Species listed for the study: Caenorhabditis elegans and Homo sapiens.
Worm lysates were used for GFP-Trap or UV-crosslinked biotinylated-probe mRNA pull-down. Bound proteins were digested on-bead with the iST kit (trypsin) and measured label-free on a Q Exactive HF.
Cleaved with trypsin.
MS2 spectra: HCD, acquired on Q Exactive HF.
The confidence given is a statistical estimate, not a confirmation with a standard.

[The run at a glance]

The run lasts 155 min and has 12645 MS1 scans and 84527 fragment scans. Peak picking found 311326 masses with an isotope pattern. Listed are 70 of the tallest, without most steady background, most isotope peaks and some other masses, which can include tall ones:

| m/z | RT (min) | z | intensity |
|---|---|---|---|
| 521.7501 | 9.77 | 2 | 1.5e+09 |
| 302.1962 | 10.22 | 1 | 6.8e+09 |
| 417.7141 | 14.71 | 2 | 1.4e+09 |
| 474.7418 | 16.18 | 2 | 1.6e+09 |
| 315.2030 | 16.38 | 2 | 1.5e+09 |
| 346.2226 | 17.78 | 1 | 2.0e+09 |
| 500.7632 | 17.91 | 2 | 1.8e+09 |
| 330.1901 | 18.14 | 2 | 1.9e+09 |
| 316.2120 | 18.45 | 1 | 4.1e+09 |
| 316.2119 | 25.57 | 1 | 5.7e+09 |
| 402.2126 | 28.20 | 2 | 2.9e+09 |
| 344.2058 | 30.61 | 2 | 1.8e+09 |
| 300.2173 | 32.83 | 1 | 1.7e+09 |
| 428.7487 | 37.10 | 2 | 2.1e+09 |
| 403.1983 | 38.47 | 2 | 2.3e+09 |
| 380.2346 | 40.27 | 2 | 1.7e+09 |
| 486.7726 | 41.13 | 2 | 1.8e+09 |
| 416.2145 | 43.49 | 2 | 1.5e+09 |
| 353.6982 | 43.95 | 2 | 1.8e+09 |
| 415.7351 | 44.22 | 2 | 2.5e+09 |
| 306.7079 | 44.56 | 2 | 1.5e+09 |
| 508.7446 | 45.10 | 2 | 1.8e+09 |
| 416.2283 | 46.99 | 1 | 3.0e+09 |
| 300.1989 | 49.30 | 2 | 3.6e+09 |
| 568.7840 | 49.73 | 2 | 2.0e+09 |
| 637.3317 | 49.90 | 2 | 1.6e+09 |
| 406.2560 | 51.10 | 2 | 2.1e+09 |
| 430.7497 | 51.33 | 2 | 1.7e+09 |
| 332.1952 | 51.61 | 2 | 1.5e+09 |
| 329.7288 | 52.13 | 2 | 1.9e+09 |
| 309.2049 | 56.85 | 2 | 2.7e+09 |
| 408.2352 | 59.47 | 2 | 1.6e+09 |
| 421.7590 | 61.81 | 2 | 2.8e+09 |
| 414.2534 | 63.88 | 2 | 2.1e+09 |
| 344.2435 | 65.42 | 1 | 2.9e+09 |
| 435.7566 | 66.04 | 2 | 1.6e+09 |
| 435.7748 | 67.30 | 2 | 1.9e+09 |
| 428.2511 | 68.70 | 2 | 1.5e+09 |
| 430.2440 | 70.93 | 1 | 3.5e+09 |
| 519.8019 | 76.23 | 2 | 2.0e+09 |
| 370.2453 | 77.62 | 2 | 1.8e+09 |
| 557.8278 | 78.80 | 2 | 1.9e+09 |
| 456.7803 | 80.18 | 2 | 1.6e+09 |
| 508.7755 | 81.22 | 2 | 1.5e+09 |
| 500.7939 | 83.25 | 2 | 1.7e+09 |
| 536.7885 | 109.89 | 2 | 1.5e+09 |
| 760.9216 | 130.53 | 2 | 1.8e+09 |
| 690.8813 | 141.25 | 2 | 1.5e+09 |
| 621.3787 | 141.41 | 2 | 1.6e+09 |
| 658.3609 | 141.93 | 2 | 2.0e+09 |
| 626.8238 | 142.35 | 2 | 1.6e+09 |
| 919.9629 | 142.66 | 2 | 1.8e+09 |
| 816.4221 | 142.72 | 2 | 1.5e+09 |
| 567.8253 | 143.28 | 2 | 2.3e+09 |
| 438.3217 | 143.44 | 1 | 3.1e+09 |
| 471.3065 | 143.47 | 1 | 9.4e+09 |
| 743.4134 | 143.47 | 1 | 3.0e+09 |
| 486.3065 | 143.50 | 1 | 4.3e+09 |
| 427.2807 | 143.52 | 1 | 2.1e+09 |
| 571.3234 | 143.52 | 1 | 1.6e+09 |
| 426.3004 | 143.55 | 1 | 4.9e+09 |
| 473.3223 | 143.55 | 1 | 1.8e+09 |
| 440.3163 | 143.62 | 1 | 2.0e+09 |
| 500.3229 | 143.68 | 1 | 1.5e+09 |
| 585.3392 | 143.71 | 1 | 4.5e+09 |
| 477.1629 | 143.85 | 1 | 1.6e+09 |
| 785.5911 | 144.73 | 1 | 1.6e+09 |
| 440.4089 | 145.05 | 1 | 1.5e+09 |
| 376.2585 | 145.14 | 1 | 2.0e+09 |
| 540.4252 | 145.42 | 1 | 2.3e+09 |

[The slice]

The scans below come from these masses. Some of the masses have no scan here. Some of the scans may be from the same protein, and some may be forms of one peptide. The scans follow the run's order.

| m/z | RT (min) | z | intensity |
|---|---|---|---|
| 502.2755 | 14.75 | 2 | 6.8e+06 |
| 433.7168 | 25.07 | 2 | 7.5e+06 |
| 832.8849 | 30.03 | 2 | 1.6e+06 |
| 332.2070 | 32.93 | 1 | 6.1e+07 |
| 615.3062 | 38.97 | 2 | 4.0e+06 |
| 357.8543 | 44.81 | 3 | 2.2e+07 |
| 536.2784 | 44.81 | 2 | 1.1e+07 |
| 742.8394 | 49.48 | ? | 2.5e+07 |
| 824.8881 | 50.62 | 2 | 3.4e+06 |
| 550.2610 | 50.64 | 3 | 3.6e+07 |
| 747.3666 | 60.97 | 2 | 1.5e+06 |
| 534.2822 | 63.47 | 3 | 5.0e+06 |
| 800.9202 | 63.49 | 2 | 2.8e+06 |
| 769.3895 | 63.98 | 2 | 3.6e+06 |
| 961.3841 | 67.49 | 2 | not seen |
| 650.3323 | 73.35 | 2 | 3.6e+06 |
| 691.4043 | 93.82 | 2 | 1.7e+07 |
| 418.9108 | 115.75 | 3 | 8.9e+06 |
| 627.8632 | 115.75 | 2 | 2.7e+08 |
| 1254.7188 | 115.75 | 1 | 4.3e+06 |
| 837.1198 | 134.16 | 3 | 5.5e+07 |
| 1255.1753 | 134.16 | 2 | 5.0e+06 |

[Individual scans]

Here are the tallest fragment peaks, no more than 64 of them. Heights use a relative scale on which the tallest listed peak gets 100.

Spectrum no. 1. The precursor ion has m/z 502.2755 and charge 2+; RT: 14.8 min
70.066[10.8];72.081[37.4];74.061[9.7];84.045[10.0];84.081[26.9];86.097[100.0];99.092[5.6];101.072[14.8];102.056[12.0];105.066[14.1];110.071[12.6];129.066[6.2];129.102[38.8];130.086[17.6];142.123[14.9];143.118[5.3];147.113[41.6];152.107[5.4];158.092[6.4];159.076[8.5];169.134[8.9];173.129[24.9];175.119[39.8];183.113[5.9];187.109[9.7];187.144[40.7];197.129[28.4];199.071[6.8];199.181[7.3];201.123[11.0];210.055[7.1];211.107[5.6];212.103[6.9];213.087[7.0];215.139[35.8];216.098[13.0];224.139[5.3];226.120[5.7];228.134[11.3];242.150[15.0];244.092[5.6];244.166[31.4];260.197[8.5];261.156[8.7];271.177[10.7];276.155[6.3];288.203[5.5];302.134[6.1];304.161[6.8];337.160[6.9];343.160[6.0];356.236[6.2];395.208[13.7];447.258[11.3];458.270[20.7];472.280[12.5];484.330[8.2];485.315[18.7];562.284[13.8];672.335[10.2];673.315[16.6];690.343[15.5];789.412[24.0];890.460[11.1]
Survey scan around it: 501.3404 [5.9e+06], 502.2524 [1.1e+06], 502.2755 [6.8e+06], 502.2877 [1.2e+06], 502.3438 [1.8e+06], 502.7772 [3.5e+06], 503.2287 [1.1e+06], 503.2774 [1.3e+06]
First choice: LTVQDK[Carboxymethyl]NK, medium
From: Large ribosomal subunit protein uL18 (rpl-5, P49405), if the peptide is right
Matched peaks: 147.113 -> y_1; 261.156 -> y_2; 447.258 -> y_3; 562.284 -> y_4; 690.343 -> y_5; 789.412 -> y_6; 395.208 -> y_6++; 890.460 -> y_7; 215.139 -> b_2; 129.102 -> y_1-H2O; 130.086 -> y_1-NH3; 672.335 -> y_5-H2O; 673.315 -> y_5-NH3; 337.160 -> y_5-NH3++; 197.129 -> b_2-H2O; 187.144 -> a_2; 173.129 -> TV-CO internal; 183.113 -> TV-H2O internal; 201.123 -> TV internal; 216.098 -> QD-CO internal; 228.134 -> VQ internal; 244.092 -> QD internal; 302.134 -> DK[Carboxymethyl] internal; 343.160 -> VQD internal; 72.081 -> V immonium; 74.061 -> T immonium; 84.045 -> Q-NH3 immonium; 84.081 -> K-NH3 immonium; 86.097 -> L/I immonium; 101.072 -> Q immonium

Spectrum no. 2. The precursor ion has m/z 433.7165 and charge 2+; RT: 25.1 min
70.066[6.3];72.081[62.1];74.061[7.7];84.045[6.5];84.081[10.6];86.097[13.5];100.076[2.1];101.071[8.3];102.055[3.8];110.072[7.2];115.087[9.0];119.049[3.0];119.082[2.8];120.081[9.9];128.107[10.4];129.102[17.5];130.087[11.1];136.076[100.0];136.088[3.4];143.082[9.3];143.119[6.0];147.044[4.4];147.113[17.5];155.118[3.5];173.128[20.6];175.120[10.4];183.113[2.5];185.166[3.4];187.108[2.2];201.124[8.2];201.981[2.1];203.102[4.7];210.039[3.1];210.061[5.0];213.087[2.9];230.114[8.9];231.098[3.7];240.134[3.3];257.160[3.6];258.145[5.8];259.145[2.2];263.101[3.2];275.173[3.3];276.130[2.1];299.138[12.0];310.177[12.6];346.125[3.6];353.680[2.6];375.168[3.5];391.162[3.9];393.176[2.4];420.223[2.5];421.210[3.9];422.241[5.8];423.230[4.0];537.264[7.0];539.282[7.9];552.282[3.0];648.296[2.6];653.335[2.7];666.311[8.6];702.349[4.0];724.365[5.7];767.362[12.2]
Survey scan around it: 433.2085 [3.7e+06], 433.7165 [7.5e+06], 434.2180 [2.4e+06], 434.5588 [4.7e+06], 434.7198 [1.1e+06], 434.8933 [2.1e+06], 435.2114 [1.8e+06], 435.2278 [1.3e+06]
First choice: VTEN[Deamidated]FQK, high
From: Large ribosomal subunit protein eL14 (rpl-14, Q9XVE9)
Matched peaks: 147.113 -> y_1; 275.173 -> y_2; 422.241 -> y_3; 537.264 -> y_4; 666.311 -> y_5; 767.362 -> y_6; 201.124 -> b_2; 129.102 -> y_1-H2O; 130.087 -> y_1-NH3; 257.160 -> y_2-H2O; 258.145 -> y_2-NH3; 648.296 -> y_5-H2O; 183.113 -> b_2-H2O; 173.128 -> a_2; 346.125 -> TEN[Deamidated] internal; 391.162 -> N[Deamidated]FQ internal; 72.081 -> V immonium; 74.061 -> T immonium; 84.045 -> E-H2O immonium; 84.081 -> K-NH3 immonium; 101.071 -> Q immonium; 102.055 -> E immonium; 120.081 -> F immonium

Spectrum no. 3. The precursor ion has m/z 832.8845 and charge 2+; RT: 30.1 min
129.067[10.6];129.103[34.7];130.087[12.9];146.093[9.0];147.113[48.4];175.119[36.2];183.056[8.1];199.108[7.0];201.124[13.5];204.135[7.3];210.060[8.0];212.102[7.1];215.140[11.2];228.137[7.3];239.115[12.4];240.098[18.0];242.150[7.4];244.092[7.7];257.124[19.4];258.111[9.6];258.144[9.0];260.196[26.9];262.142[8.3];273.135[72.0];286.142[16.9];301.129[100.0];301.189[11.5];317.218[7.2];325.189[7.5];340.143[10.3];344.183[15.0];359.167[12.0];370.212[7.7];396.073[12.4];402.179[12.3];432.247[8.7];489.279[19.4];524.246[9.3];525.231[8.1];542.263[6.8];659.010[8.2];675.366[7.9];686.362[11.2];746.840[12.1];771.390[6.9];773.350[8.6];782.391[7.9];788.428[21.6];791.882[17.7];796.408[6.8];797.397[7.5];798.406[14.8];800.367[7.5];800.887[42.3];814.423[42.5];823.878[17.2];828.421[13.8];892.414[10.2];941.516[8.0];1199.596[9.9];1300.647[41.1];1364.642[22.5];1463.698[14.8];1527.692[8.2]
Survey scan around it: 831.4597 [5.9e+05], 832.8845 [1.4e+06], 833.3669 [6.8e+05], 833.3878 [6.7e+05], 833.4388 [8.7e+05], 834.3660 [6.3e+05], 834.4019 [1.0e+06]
First choice: HYTEEISEEM[Oxidation]RPK, fairly high
From: 39S ribosomal protein L30, mitochondrial (mrpl-30, Q9UA63)
Matched peaks: 147.113 -> y_1; 892.414 -> y_7; 1364.642 -> y_11; 1527.692 -> y_12; 301.129 -> b_2; 402.179 -> b_3; 773.350 -> b_6; 129.103 -> y_1-H2O; 130.087 -> y_1-NH3; 828.421 -> y_7-CH4SO; 1199.596 -> y_10-CH4SO; 1300.647 -> y_11-CH4SO; 1463.698 -> y_12-CH4SO; 273.135 -> a_2; 800.887 -> parent-CH4SO++; 823.878 -> parent-H2O++

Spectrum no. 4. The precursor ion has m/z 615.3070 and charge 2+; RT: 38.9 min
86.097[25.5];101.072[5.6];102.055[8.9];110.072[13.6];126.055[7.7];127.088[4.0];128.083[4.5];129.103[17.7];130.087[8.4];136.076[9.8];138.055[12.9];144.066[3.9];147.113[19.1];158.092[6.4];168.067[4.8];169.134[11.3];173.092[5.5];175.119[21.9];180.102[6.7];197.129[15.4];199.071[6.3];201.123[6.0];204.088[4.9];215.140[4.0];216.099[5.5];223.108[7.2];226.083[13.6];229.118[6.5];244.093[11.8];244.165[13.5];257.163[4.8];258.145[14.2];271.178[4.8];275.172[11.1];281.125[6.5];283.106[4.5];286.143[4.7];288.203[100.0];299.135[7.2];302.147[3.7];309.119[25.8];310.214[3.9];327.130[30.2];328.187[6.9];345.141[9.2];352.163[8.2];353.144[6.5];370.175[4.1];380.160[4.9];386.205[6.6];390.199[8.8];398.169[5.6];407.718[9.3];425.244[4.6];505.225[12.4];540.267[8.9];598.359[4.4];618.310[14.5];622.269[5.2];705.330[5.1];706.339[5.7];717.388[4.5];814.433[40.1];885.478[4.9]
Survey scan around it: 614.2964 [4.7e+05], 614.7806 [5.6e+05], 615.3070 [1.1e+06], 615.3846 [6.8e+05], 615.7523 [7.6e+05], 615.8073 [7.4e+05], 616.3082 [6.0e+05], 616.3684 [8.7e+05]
First choice: ENTAPVIDDQK, high
From: Aurora kinase (air-1, G5EDL3)
Matched peaks: 147.113 -> y_1; 275.172 -> y_2; 390.199 -> y_3; 505.225 -> y_4; 618.310 -> y_5; 814.433 -> y_7; 407.718 -> y_7++; 244.093 -> b_2; 345.141 -> b_3; 129.103 -> y_1-H2O; 130.087 -> y_1-NH3; 257.163 -> y_2-H2O; 258.145 -> y_2-NH3; 226.083 -> b_2-H2O; 327.130 -> b_3-H2O; 398.169 -> b_4-H2O; 102.055 -> a_1; 216.099 -> a_2; 310.214 -> PVI internal; 328.187 -> VID internal; 540.267 -> PVIDD internal; 86.097 -> L/I immonium; 101.072 -> Q immonium

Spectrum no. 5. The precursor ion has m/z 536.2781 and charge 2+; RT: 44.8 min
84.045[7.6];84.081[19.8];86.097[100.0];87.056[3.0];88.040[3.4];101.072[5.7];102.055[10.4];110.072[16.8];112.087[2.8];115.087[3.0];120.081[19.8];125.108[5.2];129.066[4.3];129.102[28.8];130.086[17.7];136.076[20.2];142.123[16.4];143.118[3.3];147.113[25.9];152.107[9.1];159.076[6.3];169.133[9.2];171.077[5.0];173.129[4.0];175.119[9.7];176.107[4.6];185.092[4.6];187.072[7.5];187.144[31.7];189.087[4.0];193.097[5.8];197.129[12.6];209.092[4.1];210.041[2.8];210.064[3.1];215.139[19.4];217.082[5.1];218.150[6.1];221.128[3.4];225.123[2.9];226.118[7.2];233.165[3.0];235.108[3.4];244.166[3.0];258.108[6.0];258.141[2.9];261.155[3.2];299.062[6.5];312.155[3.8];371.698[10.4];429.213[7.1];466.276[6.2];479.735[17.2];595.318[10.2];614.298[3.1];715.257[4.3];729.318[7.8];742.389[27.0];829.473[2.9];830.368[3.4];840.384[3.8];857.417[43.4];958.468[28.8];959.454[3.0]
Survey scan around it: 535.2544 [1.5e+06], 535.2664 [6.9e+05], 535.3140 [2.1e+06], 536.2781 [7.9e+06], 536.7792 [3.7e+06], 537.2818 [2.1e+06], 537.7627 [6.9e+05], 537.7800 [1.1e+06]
First choice: LTDFERYK, high
From: Large ribosomal subunit protein eL14 (rpl-14, Q9XVE9)
Matched peaks: 147.113 -> y_1; 466.276 -> y_3; 595.318 -> y_4; 742.389 -> y_5; 371.698 -> y_5++; 857.417 -> y_6; 429.213 -> y_6++; 958.468 -> y_7; 479.735 -> y_7++; 215.139 -> b_2; 129.102 -> y_1-H2O; 130.086 -> y_1-NH3; 840.384 -> y_6-NH3; 197.129 -> b_2-H2O; 312.155 -> b_3-H2O; 187.144 -> a_2; 189.087 -> TD-CO internal; 217.082 -> TD internal; 84.045 -> E-H2O immonium; 84.081 -> K-NH3 immonium; 86.097 -> L/I immonium; 88.040 -> D immonium; 102.055 -> E immonium; 112.087 -> R-NH3 immonium; 120.081 -> F immonium; 136.076 -> Y immonium

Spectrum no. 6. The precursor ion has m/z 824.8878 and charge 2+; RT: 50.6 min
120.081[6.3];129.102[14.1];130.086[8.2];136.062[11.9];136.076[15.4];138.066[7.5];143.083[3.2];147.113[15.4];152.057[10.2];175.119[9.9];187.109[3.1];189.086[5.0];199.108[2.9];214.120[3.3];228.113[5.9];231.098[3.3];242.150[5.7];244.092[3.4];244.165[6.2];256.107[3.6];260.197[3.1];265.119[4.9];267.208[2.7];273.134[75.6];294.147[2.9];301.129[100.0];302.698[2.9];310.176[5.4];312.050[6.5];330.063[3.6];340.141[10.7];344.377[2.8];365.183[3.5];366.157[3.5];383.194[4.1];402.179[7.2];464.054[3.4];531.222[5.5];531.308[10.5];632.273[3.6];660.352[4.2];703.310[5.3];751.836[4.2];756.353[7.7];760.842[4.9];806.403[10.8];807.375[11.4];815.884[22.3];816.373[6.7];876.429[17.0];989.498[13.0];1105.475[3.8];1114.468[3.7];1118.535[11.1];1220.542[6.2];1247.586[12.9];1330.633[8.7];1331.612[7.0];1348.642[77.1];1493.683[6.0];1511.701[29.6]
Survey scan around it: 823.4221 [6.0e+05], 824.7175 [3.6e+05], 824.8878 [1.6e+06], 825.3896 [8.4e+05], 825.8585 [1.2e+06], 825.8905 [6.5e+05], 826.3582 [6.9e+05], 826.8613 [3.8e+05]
Compared with scan 3, the neutral mass is about 15.99 Da lighter. The peaks in common include that scan's b_2, b_3 and y_1. Moved by the same mass: that scan's y_7 to 876.429, y_11 to 1348.642, y_12 to 1511.701.
First choice: HYTEEISEEMRPK, high
From: 39S ribosomal protein L30, mitochondrial (mrpl-30, Q9UA63)
Matched peaks: 147.113 -> y_1; 244.165 -> y_2; 531.308 -> y_4; 660.352 -> y_5; 876.429 -> y_7; 989.498 -> y_8; 1118.535 -> y_9; 1247.586 -> y_10; 1348.642 -> y_11; 1511.701 -> y_12; 756.353 -> y_12++; 301.129 -> b_2; 402.179 -> b_3; 531.222 -> b_4; 703.310 -> b_11++; 751.836 -> b_12++; 129.102 -> y_1-H2O; 130.086 -> y_1-NH3; 1330.633 -> y_11-H2O; 1331.612 -> y_11-NH3; 1493.683 -> y_12-H2O; 273.134 -> a_2; 815.884 -> parent-H2O++; 816.373 -> parent-NH3++; 231.098 -> TE internal; 265.119 -> YT internal; 136.076 -> Y immonium

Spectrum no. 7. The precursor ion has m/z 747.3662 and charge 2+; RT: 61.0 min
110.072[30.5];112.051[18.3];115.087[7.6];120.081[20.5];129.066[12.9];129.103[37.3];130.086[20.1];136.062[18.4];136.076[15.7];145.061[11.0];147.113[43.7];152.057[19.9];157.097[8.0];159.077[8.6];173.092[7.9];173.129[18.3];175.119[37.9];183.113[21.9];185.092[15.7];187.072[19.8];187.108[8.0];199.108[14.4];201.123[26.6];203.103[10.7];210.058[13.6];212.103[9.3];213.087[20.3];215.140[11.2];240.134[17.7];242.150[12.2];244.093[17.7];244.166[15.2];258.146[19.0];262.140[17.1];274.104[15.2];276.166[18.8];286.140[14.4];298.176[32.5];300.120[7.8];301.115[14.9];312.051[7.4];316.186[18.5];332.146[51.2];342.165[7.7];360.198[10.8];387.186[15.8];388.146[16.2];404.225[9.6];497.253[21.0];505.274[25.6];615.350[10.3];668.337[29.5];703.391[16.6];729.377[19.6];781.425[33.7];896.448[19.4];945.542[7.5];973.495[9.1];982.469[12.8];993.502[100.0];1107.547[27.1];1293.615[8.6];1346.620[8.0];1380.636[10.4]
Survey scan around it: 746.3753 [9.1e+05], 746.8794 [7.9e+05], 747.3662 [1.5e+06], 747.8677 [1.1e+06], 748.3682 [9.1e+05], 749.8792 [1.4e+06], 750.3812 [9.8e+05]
First choice: ISGENPDLYTQTR, high
From: Nuclear exosome regulator NRDE2 (nrde-2, G5EG51)
Matched peaks: 175.119 -> y_1; 276.166 -> y_2; 404.225 -> y_3; 505.274 -> y_4; 668.337 -> y_5; 781.425 -> y_6; 896.448 -> y_7; 993.502 -> y_8; 497.253 -> y_8++; 1107.547 -> y_9; 1293.615 -> y_11; 1380.636 -> y_12; 201.123 -> b_2; 258.146 -> b_3; 387.186 -> b_4; 183.113 -> b_2-H2O; 240.134 -> b_3-H2O; 173.129 -> a_2; 274.104 -> SGE internal; 301.115 -> GEN internal; 388.146 -> SGEN internal; 136.076 -> Y immonium

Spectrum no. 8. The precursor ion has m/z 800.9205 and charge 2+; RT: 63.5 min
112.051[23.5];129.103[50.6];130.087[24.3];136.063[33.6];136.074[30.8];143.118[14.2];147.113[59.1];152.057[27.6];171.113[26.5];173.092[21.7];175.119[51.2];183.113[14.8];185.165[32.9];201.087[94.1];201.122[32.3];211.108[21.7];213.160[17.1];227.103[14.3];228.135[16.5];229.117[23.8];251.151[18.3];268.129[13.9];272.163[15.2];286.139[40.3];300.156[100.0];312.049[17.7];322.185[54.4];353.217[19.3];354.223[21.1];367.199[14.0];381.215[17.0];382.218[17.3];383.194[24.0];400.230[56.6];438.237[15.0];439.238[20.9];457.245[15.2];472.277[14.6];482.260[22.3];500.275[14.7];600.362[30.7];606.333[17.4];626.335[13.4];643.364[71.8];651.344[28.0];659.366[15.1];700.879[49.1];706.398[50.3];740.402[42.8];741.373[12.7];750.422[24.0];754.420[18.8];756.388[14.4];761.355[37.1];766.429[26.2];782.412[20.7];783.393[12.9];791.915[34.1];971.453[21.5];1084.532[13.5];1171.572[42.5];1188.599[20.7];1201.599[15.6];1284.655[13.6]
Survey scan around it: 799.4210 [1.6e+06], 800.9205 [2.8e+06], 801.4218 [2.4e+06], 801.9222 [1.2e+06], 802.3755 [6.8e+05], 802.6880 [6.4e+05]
First choice: AEVISLTEDSRPQR, high
From: Aurora kinase (air-1, G5EDL3)
Matched peaks: 175.119 -> y_1; 400.230 -> y_3; 643.364 -> y_5; 1188.599 -> y_10; 651.344 -> y_11++; 700.879 -> y_12++; 201.087 -> b_2; 300.156 -> b_3; 500.275 -> b_5; 1201.599 -> b_11; 382.218 -> y_3-H2O; 626.335 -> y_5-NH3; 971.453 -> y_8-NH3; 1084.532 -> y_9-NH3; 1171.572 -> y_10-NH3; 1284.655 -> y_11-NH3; 756.388 -> y_13-H2O++; 482.260 -> b_5-H2O; 173.092 -> a_2; 272.163 -> a_3; 472.277 -> a_5; 791.915 -> parent-H2O++; 183.113 -> IS-H2O internal; 185.165 -> VI-CO internal; 201.122 -> IS internal; 211.108 -> EV-H2O internal; 213.160 -> VI internal; 229.117 -> EV internal

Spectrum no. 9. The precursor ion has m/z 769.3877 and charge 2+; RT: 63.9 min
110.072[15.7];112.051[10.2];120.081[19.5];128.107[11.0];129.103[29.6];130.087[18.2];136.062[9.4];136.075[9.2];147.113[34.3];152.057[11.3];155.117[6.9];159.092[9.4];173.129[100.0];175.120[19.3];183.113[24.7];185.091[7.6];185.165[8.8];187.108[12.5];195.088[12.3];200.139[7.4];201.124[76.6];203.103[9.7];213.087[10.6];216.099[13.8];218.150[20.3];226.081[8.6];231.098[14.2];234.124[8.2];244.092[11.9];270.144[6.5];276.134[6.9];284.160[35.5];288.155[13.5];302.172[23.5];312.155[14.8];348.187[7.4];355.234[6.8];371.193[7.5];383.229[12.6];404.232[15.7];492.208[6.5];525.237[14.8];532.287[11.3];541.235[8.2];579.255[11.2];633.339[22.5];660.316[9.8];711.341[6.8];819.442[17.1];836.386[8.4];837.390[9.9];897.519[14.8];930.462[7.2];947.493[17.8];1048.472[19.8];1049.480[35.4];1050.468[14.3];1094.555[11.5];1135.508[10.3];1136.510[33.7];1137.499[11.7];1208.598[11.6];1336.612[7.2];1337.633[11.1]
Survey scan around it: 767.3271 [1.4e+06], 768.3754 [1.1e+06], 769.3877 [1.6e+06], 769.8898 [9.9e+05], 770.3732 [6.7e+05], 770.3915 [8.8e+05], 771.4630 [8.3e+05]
Against scan 2, this peptide measures about 671.34 Da heavier. The peaks in common include scan 2's b_2 and y_1. Shifted by that mass: that scan's y_4 to 1208.598 (y_9 here), y_5 to 1337.633 (y_10 here).
First choice: VTENFQK[Carboxymethyl]TQWAK, medium
From: Large ribosomal subunit protein eL14 (rpl-14, Q9XVE9), if the peptide is right
Matched peaks: 147.113 -> y_1; 218.150 -> y_2; 404.232 -> y_3; 532.287 -> y_4; 633.339 -> y_5; 819.442 -> y_6; 947.493 -> y_7; 1094.555 -> y_8; 1208.598 -> y_9; 1337.633 -> y_10; 201.124 -> b_2; 129.103 -> y_1-H2O; 130.087 -> y_1-NH3; 200.139 -> y_2-H2O; 930.462 -> y_7-NH3; 660.316 -> y_10-H2O++; 711.341 -> y_11-NH3++; 183.113 -> b_2-H2O; 312.155 -> b_3-H2O; 173.129 -> a_2; 302.172 -> a_3; 203.103 -> TE-CO internal; 213.087 -> TE-H2O internal; 216.099 -> EN-CO internal; 226.081 -> EN-H2O internal; 231.098 -> TE internal; 244.092 -> EN internal; 270.144 -> K[Carboxymethyl]T-H2O internal; 276.134 -> FQ internal; 288.155 -> K[Carboxymethyl]T internal; 492.208 -> TENF internal; 120.081 -> F immonium; 159.092 -> W immonium

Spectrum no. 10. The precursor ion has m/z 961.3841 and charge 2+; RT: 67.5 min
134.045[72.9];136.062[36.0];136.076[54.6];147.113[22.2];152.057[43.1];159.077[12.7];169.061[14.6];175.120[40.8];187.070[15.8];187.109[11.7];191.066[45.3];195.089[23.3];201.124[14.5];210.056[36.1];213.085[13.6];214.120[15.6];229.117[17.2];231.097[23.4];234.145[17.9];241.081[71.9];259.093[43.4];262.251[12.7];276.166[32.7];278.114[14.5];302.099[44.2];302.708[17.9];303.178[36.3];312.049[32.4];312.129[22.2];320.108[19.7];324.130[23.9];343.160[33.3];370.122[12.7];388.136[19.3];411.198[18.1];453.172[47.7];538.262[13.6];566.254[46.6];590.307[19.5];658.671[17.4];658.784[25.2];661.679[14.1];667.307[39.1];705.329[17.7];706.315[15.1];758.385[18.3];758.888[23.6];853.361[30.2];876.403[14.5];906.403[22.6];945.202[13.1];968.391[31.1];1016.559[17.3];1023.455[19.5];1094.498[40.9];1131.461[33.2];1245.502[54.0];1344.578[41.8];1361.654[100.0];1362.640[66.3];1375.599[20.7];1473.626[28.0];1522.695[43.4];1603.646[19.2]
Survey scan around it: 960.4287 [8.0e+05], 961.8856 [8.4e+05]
First choice: GHEELTGEDYNVEEEGD, high
From: Large ribosomal subunit protein uL18 (rpl-5, P49405)
Matched peaks: 134.045 -> y_1; 191.066 -> y_2; 320.108 -> y_3; 195.089 -> b_2; 324.130 -> b_3; 453.172 -> b_4; 566.254 -> b_5; 667.307 -> b_6; 853.361 -> b_8; 968.391 -> b_9; 1131.461 -> b_10; 1245.502 -> b_11; 1344.578 -> b_12; 1473.626 -> b_13; 302.099 -> y_3-H2O; 706.315 -> b_7-H2O; 538.262 -> a_5; 343.160 -> NVE internal; 370.122 -> EEE-H2O internal; 388.136 -> EEE internal; 136.076 -> Y immonium

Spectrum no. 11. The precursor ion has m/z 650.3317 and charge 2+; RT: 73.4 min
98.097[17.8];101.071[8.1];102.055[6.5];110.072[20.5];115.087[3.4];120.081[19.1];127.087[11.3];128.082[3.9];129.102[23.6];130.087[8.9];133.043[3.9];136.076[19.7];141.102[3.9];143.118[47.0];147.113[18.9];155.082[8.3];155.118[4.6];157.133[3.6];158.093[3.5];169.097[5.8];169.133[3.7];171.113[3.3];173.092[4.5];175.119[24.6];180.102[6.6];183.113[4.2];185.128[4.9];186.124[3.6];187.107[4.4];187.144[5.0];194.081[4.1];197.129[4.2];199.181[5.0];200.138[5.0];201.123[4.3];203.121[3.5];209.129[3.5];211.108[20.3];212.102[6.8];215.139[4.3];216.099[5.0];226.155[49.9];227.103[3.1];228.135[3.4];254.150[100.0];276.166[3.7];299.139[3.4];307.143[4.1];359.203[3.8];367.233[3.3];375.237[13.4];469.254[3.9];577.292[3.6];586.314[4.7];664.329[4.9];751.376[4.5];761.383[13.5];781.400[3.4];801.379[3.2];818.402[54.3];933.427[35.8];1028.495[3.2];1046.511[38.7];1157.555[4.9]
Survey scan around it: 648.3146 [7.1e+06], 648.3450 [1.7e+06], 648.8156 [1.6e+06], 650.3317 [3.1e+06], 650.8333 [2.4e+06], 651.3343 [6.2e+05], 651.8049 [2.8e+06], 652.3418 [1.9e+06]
First choice: [Delta:H(2)C(2)]-VQIDGPSSDVTR, fairly high
From: Large ribosomal subunit protein eL14 (rpl-14, Q9XVE9)
Matched peaks: 175.119 -> y_1; 276.166 -> y_2; 375.237 -> y_3; 577.292 -> y_5; 664.329 -> y_6; 761.383 -> y_7; 818.402 -> y_8; 933.427 -> y_9; 1046.511 -> y_10; 254.150 -> b_2; 367.233 -> b_3; 158.093 -> y_1-NH3; 801.379 -> y_8-NH3; 1028.495 -> y_10-H2O; 1157.555 -> y_11-NH3; 98.097 -> a_1; 226.155 -> a_2; 127.087 -> GP-CO internal; 155.082 -> GP internal; 183.113 -> VT-H2O internal; 201.123 -> VT internal; 101.071 -> Q immonium

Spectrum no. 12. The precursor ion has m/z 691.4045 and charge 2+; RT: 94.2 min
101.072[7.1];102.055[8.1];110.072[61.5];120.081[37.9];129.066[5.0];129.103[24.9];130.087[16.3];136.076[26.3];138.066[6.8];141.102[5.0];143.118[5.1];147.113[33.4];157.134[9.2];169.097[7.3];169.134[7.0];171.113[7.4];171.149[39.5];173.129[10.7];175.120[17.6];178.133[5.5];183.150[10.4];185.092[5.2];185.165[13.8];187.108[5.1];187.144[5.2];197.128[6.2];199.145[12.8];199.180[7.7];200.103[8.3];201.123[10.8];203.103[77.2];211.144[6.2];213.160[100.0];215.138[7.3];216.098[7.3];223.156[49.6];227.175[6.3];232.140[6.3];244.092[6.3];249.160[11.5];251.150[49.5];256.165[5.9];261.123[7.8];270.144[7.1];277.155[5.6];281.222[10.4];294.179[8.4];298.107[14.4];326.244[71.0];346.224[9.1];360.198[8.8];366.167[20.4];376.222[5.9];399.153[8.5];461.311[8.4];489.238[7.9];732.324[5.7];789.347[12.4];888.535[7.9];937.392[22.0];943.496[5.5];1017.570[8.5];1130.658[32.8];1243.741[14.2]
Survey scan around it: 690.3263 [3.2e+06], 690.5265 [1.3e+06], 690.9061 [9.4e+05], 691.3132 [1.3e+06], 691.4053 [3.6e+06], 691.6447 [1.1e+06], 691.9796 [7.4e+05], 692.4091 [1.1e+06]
First choice: HLIELRPVEFK isolated at M+1, high
From: 39S ribosomal protein L30, mitochondrial (mrpl-30, Q9UA63)
Matched peaks: 147.113 -> y_1; 294.179 -> y_2; 888.535 -> y_7; 1017.570 -> y_8; 1130.658 -> y_9; 1243.741 -> y_10; 251.150 -> b_2; 129.103 -> y_1-H2O; 130.087 -> y_1-NH3; 277.155 -> y_2-NH3; 346.224 -> b_3-H2O; 223.156 -> a_2; 102.055 -> E immonium; 110.072 -> H immonium; 120.081 -> F immonium

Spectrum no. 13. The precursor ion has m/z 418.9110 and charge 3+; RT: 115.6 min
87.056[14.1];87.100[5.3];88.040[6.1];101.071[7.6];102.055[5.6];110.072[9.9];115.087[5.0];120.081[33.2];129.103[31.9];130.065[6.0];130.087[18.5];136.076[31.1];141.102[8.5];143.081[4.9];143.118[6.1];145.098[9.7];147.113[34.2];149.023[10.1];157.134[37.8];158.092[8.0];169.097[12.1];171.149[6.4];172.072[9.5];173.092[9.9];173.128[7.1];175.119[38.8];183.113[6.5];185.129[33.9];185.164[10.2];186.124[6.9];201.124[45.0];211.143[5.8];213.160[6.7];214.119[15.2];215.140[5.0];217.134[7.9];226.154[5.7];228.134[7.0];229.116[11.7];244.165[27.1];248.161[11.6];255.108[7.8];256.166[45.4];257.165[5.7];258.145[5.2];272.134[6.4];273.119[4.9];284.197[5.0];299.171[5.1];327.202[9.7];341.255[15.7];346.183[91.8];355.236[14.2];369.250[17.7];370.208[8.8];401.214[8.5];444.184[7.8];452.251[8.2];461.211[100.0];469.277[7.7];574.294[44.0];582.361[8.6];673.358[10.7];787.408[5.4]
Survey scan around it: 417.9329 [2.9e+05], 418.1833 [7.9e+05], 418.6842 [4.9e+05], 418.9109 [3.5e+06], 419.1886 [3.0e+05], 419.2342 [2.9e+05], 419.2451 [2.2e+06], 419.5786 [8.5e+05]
First choice: LAAIVNVIDGNR, high
From: Large ribosomal subunit protein eL14 (rpl-14, Q9XVE9)
Matched peaks: 175.119 -> y_1; 346.183 -> y_3; 461.211 -> y_4; 574.294 -> y_5; 673.358 -> y_6; 787.408 -> y_7; 185.129 -> b_2; 256.166 -> b_3; 369.250 -> b_4; 582.361 -> b_6; 158.092 -> y_1-NH3; 272.134 -> y_2-NH3; 444.184 -> y_4-NH3; 157.134 -> a_2; 341.255 -> a_4; 115.087 -> AA-CO internal; 143.081 -> AA internal; 172.072 -> GN internal; 185.164 -> IV-CO internal; 186.124 -> VN-CO internal; 201.124 -> ID-CO internal; 213.160 -> IV internal; 214.119 -> VN internal; 229.116 -> ID internal; 284.197 -> AIV internal; 327.202 -> IVN internal; 355.236 -> AAIV internal; 87.056 -> N immonium; 88.040 -> D immonium

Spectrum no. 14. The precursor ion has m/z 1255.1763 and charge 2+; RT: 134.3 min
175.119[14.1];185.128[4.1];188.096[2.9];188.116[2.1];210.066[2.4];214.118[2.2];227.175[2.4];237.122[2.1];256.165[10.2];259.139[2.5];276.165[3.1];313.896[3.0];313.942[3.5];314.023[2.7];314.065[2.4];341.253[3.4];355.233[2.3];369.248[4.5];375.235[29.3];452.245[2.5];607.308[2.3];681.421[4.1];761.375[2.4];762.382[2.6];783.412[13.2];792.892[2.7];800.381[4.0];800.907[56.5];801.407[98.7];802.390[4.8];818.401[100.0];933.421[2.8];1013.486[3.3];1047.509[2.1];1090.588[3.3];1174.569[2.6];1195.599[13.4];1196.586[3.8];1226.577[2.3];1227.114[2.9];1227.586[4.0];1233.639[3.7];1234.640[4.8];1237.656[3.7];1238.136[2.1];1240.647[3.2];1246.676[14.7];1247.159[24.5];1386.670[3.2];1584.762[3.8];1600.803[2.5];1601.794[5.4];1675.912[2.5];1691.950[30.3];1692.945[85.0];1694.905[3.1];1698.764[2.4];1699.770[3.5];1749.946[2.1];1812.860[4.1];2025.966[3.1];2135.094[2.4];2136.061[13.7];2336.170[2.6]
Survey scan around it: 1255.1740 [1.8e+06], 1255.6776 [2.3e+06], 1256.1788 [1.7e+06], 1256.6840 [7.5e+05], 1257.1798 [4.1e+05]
Compared with scan 13, the neutral mass is about 1254.63 Da heavier. The peaks in common include scan 13's b_2, b_3, b_4 and y_1. Shifted by that mass: scan 13's y_3 to 1600.803 (y_15 here).
First choice: LAAIVNVIDGNRVQIDGPSSDVTR, high
From: Large ribosomal subunit protein eL14 (rpl-14, Q9XVE9)
Matched peaks: 175.119 -> y_1; 276.165 -> y_2; 375.235 -> y_3; 761.375 -> y_7; 818.401 -> y_8; 933.421 -> y_9; 1174.569 -> y_11; 1600.803 -> y_15; 800.907 -> y_15++; 185.128 -> b_2; 256.165 -> b_3; 369.248 -> b_4; 681.421 -> b_7; 1691.950 -> b_16; 2135.094 -> b_21; 259.139 -> y_2-NH3; 800.381 -> y_8-H2O; 341.253 -> a_4; 1246.676 -> parent-NH3++; 214.118 -> VN internal; 355.233 -> AAIV internal; 801.407 -> y_15++ isotope

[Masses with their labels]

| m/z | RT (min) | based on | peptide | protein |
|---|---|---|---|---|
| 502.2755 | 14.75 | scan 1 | LTVQDK[Carboxymethyl]NK (uncertain) | rpl-5, if the peptide is right |
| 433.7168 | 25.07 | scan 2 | VTEN[Deamidated]FQK | rpl-14 |
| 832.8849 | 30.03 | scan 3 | HYTEEISEEM[Oxidation]RPK | mrpl-30 |
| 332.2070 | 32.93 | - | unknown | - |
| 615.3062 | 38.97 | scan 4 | ENTAPVIDDQK | air-1 |
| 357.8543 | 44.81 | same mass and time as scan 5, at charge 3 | LTDFERYK | rpl-14 |
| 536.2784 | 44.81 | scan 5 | LTDFERYK | rpl-14 |
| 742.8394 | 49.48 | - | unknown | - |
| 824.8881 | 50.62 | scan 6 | HYTEEISEEMRPK | mrpl-30 |
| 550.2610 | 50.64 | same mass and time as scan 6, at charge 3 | HYTEEISEEMRPK | mrpl-30 |
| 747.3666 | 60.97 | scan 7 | ISGENPDLYTQTR | nrde-2 |
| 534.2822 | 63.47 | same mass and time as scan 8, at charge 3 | AEVISLTEDSRPQR | air-1 |
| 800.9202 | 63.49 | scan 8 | AEVISLTEDSRPQR | air-1 |
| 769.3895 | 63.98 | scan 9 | VTENFQK[Carboxymethyl]TQWAK (uncertain) | rpl-14, if the peptide is right |
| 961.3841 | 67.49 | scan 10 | GHEELTGEDYNVEEEGD | rpl-5 |
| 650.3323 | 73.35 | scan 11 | [Delta:H(2)C(2)]-VQIDGPSSDVTR | rpl-14 |
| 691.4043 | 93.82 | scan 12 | HLIELRPVEFK isolated at M+1 | mrpl-30 |
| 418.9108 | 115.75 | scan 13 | LAAIVNVIDGNR | rpl-14 |
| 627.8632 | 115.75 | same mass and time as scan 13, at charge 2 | LAAIVNVIDGNR | rpl-14 |
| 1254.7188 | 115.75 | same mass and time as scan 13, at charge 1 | LAAIVNVIDGNR | rpl-14 |
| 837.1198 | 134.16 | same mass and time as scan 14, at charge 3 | LAAIVNVIDGNRVQIDGPSSDVTR | rpl-14 |
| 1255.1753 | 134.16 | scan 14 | LAAIVNVIDGNRVQIDGPSSDVTR | rpl-14 |

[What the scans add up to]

- Scans 2, 5, 11, 13 and 14: 5 peptides of Large ribosomal subunit protein eL14 (rpl-14, Q9XVE9). These scans cover residues 24-47, 82-88 and 104-111 of its 135 residues. Scan 9 may belong here too.
- Scans 3, 6 and 12: 2 peptides of 39S ribosomal protein L30, mitochondrial (mrpl-30, Q9UA63). These scans cover residues 42-54 and 110-120 of its 197 residues.
- Scans 4 and 8: 2 peptides of Aurora kinase (air-1, G5EDL3). These scans cover residues 5-29 of its 326 residues.